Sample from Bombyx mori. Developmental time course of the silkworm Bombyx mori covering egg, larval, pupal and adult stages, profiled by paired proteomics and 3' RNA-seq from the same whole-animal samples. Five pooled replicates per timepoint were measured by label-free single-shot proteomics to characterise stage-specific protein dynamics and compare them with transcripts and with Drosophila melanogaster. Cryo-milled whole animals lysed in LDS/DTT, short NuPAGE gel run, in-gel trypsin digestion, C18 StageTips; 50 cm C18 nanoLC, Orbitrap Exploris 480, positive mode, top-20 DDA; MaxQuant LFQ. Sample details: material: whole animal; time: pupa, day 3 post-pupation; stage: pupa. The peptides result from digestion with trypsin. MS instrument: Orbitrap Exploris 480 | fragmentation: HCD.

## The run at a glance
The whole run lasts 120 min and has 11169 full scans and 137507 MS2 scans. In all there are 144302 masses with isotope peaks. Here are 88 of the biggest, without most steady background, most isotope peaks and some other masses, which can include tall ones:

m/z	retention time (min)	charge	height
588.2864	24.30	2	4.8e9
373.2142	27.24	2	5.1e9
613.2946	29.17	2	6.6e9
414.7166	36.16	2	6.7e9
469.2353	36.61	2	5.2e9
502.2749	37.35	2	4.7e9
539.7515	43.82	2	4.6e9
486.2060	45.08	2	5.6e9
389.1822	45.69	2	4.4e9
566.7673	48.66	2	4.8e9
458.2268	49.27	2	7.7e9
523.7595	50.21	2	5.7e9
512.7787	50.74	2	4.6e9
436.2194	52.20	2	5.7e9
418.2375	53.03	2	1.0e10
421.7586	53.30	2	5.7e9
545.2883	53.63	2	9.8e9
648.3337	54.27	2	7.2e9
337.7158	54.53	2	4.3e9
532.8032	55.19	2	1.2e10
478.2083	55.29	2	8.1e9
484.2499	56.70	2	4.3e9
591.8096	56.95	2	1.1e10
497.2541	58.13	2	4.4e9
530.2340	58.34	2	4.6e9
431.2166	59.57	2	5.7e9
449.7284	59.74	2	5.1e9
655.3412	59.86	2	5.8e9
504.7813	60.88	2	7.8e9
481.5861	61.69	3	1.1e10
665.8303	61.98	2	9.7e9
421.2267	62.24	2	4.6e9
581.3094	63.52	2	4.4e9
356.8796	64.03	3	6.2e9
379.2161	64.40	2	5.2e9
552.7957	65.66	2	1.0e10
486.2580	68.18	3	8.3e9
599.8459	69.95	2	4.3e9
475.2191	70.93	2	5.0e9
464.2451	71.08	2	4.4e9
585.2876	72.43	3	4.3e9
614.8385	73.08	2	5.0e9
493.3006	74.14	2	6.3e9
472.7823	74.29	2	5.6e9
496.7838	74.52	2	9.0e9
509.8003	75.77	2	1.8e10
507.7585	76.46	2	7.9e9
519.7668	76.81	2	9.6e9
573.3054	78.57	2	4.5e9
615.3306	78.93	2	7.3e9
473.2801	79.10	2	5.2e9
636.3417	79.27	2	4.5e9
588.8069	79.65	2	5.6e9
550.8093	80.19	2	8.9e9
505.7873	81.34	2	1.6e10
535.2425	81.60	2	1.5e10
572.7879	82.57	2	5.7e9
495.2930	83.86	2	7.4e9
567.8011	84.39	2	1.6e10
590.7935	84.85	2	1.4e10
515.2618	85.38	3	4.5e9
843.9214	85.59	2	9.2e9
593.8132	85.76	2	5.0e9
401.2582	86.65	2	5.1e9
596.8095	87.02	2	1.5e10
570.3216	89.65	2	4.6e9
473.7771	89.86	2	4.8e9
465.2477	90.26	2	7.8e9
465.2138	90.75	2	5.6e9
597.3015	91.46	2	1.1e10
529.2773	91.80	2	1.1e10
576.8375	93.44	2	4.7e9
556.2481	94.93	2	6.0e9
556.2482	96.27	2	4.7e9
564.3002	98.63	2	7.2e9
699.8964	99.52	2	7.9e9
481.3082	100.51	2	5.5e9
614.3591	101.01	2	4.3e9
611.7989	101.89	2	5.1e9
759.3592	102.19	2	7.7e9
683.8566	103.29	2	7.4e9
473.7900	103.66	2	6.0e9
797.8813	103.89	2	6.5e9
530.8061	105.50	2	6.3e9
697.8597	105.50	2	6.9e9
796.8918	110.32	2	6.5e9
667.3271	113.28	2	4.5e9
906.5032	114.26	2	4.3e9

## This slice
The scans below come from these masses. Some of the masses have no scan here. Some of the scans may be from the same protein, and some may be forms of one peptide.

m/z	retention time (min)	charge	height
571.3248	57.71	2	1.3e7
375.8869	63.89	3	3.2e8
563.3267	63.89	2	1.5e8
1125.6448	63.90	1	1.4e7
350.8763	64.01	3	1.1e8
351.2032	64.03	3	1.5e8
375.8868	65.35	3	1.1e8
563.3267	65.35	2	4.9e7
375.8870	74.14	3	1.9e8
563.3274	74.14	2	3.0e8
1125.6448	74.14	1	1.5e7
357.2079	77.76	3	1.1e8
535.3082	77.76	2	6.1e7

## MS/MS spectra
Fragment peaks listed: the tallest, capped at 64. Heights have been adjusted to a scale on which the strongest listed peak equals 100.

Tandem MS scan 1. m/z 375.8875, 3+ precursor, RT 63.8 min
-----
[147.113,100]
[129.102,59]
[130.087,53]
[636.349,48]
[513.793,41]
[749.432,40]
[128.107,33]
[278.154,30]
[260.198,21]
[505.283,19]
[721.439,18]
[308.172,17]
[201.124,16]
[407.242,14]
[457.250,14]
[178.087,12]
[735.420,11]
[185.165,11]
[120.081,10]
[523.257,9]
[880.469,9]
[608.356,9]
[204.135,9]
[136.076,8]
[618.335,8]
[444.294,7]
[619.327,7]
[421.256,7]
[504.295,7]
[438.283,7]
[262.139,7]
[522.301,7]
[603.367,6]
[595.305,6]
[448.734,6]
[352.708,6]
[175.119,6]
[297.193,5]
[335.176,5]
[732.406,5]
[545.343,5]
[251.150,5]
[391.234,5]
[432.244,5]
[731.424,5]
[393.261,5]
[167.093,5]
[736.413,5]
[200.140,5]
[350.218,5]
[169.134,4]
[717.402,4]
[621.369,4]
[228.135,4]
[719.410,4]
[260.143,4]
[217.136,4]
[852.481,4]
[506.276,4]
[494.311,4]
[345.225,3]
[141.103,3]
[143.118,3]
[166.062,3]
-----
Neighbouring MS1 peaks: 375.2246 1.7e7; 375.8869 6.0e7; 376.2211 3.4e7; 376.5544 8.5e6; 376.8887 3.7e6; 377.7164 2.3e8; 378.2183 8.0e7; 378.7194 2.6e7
Assignments: {"y1": 147.113, "y1-H2O": 129.102, "y1-NH3": 130.087, "y8++": 513.793, "y2": 278.154, "y4": 505.283, "b3": 407.242, "y7++": 457.250, "b6": 735.420, "a2": 185.165, "int(IH(cam)L)": 421.256, "int(IH(cam)LT)": 522.301, "b5-H2O": 603.367, "y7-NH3++": 448.734, "y3": 391.234, "b6-H2O": 717.402, "b5": 621.369, "y6": 719.410, "y2-H2O": 260.143}
Proposed peptides:
* VIH(cam)LTNLMK (strong)

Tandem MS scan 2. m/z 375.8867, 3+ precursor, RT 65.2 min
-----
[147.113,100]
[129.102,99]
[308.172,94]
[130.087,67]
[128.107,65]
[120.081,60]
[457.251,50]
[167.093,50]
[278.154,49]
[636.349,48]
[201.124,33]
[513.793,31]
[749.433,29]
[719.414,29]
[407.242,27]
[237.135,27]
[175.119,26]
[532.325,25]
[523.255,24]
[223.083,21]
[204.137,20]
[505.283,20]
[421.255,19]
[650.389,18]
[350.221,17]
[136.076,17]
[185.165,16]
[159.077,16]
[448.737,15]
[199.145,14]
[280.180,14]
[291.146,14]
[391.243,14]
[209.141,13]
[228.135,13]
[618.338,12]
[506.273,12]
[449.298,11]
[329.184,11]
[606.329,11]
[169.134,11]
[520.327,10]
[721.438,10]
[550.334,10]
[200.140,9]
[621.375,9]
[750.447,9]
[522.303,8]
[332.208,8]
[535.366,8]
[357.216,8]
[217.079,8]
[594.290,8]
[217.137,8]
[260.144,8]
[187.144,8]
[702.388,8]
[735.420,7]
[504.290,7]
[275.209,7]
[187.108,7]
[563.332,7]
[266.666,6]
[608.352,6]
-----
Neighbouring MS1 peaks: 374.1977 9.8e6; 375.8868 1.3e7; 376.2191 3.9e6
Same precursor as scan 1. The peaks in common include scan 1's b6, y1, y2, y3, y4, y6, y7++ and y8++.
Assignments: {"y1": 147.113, "y1-H2O": 129.102, "y1-NH3": 130.087, "y7++": 457.251, "y2": 278.154, "y8++": 513.793, "y6": 719.414, "b3": 407.242, "y4": 505.283, "int(IH(cam)L)": 421.255, "a2": 185.165, "y7-NH3++": 448.737, "y3": 391.243, "int(LTN)": 329.184, "y5": 606.329, "b4": 520.327, "b5": 621.375, "int(IH(cam)LT)": 522.303, "y2-H2O": 260.144, "y6-NH3": 702.388, "b6": 735.420, "precursor++": 563.332}
Proposed peptides:
* VIH(cam)LTNLMK (strong)

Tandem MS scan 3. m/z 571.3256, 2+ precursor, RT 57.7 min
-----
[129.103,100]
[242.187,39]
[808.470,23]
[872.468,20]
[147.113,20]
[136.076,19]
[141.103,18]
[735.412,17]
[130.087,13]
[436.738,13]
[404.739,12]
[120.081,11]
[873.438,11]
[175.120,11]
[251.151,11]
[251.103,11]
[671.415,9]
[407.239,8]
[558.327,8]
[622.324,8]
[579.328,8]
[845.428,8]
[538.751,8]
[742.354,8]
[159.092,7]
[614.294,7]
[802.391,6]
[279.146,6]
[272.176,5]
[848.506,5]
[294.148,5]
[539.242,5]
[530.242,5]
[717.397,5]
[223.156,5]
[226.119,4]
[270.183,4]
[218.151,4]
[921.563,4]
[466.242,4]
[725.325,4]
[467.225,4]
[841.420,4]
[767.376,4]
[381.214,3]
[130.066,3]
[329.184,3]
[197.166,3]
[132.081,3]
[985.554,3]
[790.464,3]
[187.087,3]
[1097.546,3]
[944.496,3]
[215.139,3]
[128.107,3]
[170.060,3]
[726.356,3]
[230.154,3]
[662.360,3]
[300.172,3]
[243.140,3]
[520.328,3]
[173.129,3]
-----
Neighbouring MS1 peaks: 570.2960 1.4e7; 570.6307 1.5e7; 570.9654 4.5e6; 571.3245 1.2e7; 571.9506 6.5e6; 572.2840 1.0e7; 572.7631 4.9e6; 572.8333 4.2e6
Relative to scan 1, this peptide measures about 16.00 Da heavier. Shared peaks include scan 1's b3, b6 and y1. Moved by the same mass: scan 1's y2 to 294.148.
Assignments: {"a1": 129.103, "a2": 242.187, "y7-CH4SO": 808.470, "y7": 872.468, "y1": 147.113, "b6": 735.412, "y1-NH3": 130.087, "y7++": 436.738, "y7-CH4SO++": 404.739, "int(IH)": 251.151, "y6-CH4SO": 671.415, "b3": 407.239, "y5-CH4SO": 558.327, "y5": 622.324, "b7": 848.506, "y2": 294.148, "b6-H2O": 717.397, "int(IH-CO)": 223.156, "b2": 270.183, "int(HLTN)": 466.242, "int(LTN)": 329.184, "y8": 985.554, "int(LT)": 215.139, "b4": 520.328}
Proposed peptides:
* (cam)-VIHLTNLM(ox)K (strong)

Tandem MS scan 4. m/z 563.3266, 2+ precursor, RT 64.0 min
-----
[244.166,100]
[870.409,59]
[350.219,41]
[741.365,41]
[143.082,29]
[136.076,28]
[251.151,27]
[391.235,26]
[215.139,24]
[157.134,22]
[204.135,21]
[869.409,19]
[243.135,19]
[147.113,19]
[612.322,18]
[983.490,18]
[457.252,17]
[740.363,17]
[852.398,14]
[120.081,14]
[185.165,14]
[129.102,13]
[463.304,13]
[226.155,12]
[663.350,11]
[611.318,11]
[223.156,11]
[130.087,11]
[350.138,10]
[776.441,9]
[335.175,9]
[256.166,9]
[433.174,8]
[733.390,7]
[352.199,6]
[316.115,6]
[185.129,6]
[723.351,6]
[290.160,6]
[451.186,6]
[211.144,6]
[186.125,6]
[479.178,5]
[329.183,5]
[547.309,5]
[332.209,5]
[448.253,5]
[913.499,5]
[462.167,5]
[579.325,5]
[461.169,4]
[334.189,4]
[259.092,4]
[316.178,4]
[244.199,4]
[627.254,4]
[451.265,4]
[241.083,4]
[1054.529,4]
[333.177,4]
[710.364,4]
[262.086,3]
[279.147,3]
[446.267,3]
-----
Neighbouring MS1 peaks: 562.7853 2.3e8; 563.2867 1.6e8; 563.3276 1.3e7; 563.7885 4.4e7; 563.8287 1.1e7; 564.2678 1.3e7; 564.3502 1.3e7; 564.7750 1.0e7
Assignments: {"b3": 350.219, "y1": 147.113, "y7++": 457.252, "a2": 185.165, "y1-H2O": 129.102, "b4": 463.304, "y5": 663.350, "y1-NH3": 130.087, "y6": 776.441, "y2": 335.175, "b3-H2O": 332.209, "y7": 913.499}
Proposed peptides:
* VIHLTNLM(cam)K (moderate)

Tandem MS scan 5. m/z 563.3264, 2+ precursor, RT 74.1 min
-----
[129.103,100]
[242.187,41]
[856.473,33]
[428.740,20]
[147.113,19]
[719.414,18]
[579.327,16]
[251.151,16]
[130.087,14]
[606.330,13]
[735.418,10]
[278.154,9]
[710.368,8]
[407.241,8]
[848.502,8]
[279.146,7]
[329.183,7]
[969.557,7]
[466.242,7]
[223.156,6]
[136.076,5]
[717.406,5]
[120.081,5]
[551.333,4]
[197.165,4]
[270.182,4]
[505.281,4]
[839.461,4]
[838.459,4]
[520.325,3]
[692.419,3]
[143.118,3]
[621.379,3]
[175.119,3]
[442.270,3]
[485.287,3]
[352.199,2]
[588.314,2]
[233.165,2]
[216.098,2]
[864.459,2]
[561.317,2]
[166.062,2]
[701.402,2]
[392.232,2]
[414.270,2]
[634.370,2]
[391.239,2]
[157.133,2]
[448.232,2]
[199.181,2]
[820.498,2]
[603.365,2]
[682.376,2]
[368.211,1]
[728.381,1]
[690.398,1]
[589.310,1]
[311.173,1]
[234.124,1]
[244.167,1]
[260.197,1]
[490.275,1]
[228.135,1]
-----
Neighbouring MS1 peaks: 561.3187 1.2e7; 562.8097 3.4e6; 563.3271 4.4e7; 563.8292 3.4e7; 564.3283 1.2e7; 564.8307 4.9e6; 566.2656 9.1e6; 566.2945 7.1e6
The same neutral mass as scan 2, at another charge, but 9 min later. A modification may sit on another residue here, which would move the fragments between the two sites. Shared peaks include scan 2's b5, b6, y1, y2, y3, y4, y5 and y6.
Assignments: {"a1": 129.103, "a2": 242.187, "y7": 856.473, "y7++": 428.740, "y1": 147.113, "y6": 719.414, "int(IH)": 251.151, "y1-NH3": 130.087, "y5": 606.330, "b6": 735.418, "y2": 278.154, "b3": 407.241, "b7": 848.502, "int(LTN)": 329.183, "y8": 969.557, "int(HLTN)": 466.242, "int(IH-CO)": 223.156, "b6-H2O": 717.406, "b2": 270.182, "y4": 505.281, "y7-H2O isotope": 839.461, "y7-H2O": 838.459, "b4": 520.325, "b5": 621.379, "int(LTNL)": 442.270, "y8++": 485.287, "int(HLT)": 352.199, "y5-H2O": 588.314, "int(TN)": 216.098, "y6-H2O": 701.402, "y3": 391.239, "b5-H2O": 603.365, "b6++": 368.211, "int(LTN-H2O)": 311.173, "b8++": 490.275, "int(NL)": 228.135}
Proposed peptides:
* (cam)-VIHLTNLMK (strong)

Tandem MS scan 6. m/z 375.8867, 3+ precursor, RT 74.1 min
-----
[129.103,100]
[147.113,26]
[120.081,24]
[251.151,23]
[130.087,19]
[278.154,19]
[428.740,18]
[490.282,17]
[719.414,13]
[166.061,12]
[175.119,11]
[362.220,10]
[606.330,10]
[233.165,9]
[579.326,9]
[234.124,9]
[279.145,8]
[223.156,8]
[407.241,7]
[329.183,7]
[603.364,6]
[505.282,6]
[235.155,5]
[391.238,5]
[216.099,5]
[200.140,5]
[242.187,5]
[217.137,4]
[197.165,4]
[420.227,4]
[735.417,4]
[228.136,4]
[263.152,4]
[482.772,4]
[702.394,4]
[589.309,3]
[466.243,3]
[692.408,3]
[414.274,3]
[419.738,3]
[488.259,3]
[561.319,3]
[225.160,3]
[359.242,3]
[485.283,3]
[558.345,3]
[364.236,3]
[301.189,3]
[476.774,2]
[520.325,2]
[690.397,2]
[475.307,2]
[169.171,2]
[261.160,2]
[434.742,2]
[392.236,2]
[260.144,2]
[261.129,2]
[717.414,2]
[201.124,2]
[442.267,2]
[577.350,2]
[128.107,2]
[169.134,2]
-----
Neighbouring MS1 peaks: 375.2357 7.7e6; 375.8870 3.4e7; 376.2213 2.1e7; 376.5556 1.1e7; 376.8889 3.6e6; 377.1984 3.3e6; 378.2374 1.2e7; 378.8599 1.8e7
Same precursor as scan 2, but 9 min later. A modification may sit on another residue here, which would move the fragments between the two sites. Recurring here: scan 2's b4, b6, y1, y2, y3, y4, y5 and y6.
Assignments: {"a1": 129.103, "y1": 147.113, "int(IH)": 251.151, "y1-NH3": 130.087, "y2": 278.154, "y7++": 428.740, "y6": 719.414, "y5": 606.330, "int(IH-CO)": 223.156, "b3": 407.241, "int(LTN)": 329.183, "b5-H2O": 603.364, "y4": 505.282, "y3": 391.238, "int(TN)": 216.099, "int(NL-CO)": 200.140, "a2": 242.187, "y7-NH3++": 420.227, "b6": 735.417, "int(NL)": 228.136, "y6-NH3": 702.394, "y5-NH3": 589.309, "int(HLTN)": 466.243, "y7-H2O++": 419.738, "y4-NH3": 488.259, "y8++": 485.283, "int(IHL)": 364.236, "y8-NH3++": 476.774, "b4": 520.325, "y2-H2O": 260.144, "y2-NH3": 261.129, "int(LTNL)": 442.267}
Proposed peptides:
* (cam)-VIHLTNLMK (strong)

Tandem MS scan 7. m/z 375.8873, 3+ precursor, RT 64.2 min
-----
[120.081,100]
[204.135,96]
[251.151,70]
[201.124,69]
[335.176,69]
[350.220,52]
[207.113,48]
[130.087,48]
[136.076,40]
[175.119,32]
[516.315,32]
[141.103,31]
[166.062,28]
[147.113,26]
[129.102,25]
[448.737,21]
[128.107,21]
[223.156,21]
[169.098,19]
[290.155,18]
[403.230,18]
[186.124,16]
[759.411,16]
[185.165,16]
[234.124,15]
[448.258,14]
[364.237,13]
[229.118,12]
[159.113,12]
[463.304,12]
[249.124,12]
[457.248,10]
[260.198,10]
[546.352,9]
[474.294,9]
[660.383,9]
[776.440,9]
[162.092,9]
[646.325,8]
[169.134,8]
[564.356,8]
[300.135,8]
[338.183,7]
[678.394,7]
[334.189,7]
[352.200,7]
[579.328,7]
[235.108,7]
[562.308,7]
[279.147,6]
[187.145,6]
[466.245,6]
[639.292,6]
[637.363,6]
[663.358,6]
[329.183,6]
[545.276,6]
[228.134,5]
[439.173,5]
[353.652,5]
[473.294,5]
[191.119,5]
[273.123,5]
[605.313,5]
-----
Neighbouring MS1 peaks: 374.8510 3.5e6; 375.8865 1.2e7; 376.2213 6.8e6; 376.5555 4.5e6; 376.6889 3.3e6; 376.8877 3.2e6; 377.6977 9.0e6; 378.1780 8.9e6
Assignments: {"y2": 335.176, "b3": 350.220, "y1-NH3": 130.087, "y1": 147.113, "y1-H2O": 129.102, "y7-NH3++": 448.737, "y6-NH3": 759.411, "a2": 185.165, "y3": 448.258, "int(IHL)": 364.237, "b4": 463.304, "y7++": 457.248, "b6-H2O": 660.383, "y6": 776.440, "y5-NH3": 646.325, "b5": 564.356, "b6": 678.394, "int(HLT-H2O)": 334.189, "int(HLT)": 352.200, "y4": 562.308, "int(HLTN)": 466.245, "y5": 663.358, "int(LTN)": 329.183, "y4-NH3": 545.276}
Proposed peptides:
* VIHLTNLM(cam)K (moderate)

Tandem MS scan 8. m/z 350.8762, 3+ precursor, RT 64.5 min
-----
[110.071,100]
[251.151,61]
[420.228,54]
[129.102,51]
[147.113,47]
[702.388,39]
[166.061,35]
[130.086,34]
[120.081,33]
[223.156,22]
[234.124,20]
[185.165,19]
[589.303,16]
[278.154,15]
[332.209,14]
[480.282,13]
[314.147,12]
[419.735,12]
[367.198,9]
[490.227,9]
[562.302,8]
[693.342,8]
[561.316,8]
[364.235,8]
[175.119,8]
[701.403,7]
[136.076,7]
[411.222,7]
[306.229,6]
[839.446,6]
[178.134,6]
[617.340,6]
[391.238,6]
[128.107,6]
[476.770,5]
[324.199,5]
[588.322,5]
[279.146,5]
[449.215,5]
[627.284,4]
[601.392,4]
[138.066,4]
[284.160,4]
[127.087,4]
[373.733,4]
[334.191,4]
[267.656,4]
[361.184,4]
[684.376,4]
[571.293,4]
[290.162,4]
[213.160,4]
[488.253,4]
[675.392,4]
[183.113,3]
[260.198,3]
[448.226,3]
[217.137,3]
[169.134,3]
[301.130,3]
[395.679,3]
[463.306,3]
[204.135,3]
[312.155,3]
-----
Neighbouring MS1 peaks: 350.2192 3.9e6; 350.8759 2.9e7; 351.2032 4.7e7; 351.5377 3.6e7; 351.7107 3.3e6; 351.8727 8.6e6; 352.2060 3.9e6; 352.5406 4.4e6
Against scan 5, the neutral mass is about 75.03 Da lighter. Shared peaks include that scan's y1, y2 and y3.
Assignments: {"H immonium": 110.071, "y1-H2O": 129.102, "y1": 147.113, "y1-NH3": 130.086, "a2": 185.165, "y2": 278.154, "b3-H2O": 332.209, "y7++": 419.735, "int(IHL)": 364.235, "y6": 701.403, "y7-NH3++": 411.222, "y3": 391.238, "y5": 588.322, "int(HLT(-h2o))": 334.191, "y6-NH3": 684.376, "y5-NH3": 571.293, "b2": 213.160, "y4-NH3": 488.253, "b4": 463.306}
Proposed peptides:
* VIHLT(-h2o)NLMK (strong)

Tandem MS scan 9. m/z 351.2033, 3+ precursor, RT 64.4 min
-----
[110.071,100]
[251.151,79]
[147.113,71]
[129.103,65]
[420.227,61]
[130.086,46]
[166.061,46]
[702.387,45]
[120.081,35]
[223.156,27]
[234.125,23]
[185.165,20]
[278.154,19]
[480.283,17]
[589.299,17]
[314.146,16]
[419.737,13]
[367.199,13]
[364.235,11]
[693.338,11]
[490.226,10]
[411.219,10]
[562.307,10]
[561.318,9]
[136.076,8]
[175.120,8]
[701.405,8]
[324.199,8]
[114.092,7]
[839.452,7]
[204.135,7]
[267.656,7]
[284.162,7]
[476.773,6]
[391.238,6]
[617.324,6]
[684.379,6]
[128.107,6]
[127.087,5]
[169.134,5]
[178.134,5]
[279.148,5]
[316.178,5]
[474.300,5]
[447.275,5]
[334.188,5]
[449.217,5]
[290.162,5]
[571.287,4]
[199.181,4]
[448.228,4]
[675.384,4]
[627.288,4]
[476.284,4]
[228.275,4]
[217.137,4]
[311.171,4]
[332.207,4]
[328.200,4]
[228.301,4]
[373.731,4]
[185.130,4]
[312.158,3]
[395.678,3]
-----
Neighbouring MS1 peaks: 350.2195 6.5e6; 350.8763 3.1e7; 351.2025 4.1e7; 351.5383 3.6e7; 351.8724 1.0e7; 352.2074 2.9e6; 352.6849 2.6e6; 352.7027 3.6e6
Compared with scan 5, this peptide measures about 74.05 Da lighter. The peaks in common include that scan's y1, y2 and y3.
Assignments: {"H immonium": 110.071, "int(IH)": 251.151, "y1": 147.113, "y1-H2O": 129.103, "y7++": 420.227, "y1-NH3": 130.086, "y6": 702.387, "int(IH-CO)": 223.156, "a2": 185.165, "y2": 278.154, "y5": 589.299, "int(IHL)": 364.235, "y7-H2O++": 411.219, "y7": 839.452, "y8++": 476.773, "y3": 391.238, "y6-H2O": 684.379, "int(HLTN(-nh3))": 449.217, "y5-H2O": 571.287, "b3-H2O": 332.207, "int(LTN(-nh3))": 312.158}
Proposed peptides:
* VIHLTN(-nh3)LMK (moderate)

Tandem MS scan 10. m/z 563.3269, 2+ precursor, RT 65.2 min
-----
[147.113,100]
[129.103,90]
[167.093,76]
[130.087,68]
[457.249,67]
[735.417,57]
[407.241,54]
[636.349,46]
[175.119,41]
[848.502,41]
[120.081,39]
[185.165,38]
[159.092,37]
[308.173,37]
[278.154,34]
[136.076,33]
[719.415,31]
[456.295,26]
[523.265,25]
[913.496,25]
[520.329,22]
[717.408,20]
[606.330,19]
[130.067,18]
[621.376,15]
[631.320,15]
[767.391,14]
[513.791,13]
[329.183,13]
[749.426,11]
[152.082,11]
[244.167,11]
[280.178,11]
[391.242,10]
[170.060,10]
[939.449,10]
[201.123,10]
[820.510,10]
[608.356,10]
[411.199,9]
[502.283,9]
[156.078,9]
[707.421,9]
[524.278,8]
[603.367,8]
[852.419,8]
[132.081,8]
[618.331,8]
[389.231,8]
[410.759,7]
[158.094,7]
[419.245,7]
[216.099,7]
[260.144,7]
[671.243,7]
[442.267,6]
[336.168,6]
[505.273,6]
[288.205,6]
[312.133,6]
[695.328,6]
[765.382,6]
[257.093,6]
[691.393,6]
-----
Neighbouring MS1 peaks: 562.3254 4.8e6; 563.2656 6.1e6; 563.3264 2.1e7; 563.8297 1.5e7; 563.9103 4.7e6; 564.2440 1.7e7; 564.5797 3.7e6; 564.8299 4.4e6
Same neutral mass as scan 2, at another charge and at about the same time. Shared peaks include scan 2's b6, y1, y2, y3, y5, y6, y7++ and y8++.
Assignments: {"y1": 147.113, "y1-H2O": 129.103, "y1-NH3": 130.087, "y7++": 457.249, "b6": 735.417, "b3": 407.241, "b7": 848.502, "a2": 185.165, "int(IH(cam))": 308.173, "y2": 278.154, "y6": 719.415, "int(H(cam)LTN)": 523.265, "y7": 913.496, "b4": 520.329, "b6-H2O": 717.408, "y5": 606.330, "b5": 621.376, "y8++": 513.791, "int(LTN)": 329.183, "int(IH(cam)-CO)": 280.178, "y3": 391.242, "a7": 820.510, "a6": 707.421, "b5-H2O": 603.367, "b3-H2O": 389.231, "int(TN)": 216.099, "y2-H2O": 260.144, "int(LTNL)": 442.267}
Proposed peptides:
* VIH(cam)LTNLMK (strong)

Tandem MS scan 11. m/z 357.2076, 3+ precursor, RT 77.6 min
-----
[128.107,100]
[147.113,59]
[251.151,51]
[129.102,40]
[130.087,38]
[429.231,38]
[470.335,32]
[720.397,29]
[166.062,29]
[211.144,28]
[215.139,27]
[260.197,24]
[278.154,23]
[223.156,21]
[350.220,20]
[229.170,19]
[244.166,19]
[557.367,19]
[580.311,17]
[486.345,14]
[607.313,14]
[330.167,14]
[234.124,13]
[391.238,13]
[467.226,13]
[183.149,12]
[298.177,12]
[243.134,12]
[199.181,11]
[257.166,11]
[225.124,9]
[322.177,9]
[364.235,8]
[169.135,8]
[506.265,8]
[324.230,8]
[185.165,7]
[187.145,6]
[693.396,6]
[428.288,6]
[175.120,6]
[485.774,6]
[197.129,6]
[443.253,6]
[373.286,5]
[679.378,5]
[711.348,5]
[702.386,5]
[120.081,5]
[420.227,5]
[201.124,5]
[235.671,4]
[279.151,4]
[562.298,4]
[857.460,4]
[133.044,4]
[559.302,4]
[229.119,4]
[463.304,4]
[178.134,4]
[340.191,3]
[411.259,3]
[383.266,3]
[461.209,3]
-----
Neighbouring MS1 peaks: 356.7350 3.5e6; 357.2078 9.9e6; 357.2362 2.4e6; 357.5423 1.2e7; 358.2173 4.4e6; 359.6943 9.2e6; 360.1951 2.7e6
Compared with scan 5, the neutral mass is about 56.04 Da lighter. The peaks in common include scan 5's y1, y2 and y3. Moved by the same mass, divided by the ion's charge: scan 5's b6 to 679.378, b6++ to 340.191.
Assignments: {"y1": 147.113, "y1-H2O": 129.102, "y1-NH3": 130.087, "y7++": 429.231, "y6": 720.397, "y2": 278.154, "b3": 350.220, "y5": 607.313, "int(LTN(deam))": 330.167, "y3": 391.238, "int(HLTN(deam))": 467.226, "int(IHL)": 364.235, "y4": 506.265, "a2": 185.165, "y8++": 485.774, "int(LTN(deam)L)": 443.253, "b6": 679.378, "y6-H2O": 702.386, "y7-H2O++": 420.227, "y7": 857.460, "b4": 463.304, "b6++": 340.191, "int(TN(deam)LM)": 461.209}
Proposed peptides:
* VIHLTN(deam)LMK (very strong)

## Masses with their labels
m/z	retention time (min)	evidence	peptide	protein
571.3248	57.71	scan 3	(cam)-VIHLTNLM(ox)K	SP1
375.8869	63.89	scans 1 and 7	VIH(cam)LTNLMK	SP1
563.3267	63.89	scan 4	VIHLTNLM(cam)K (uncertain)	SP1, if the peptide is right
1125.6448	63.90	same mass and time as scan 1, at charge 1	VIH(cam)LTNLMK	SP1
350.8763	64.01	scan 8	VIHLT(-h2o)NLMK	SP1
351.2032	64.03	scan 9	VIHLTN(-nh3)LMK (uncertain)	SP1, if the peptide is right
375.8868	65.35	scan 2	VIH(cam)LTNLMK	SP1
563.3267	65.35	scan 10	VIH(cam)LTNLMK	SP1
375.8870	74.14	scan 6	(cam)-VIHLTNLMK	SP1
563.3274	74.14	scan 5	(cam)-VIHLTNLMK	SP1
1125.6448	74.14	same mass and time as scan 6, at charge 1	(cam)-VIHLTNLMK	SP1
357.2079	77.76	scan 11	VIHLTN(deam)LMK	SP1
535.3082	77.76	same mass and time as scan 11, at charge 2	VIHLTN(deam)LMK	SP1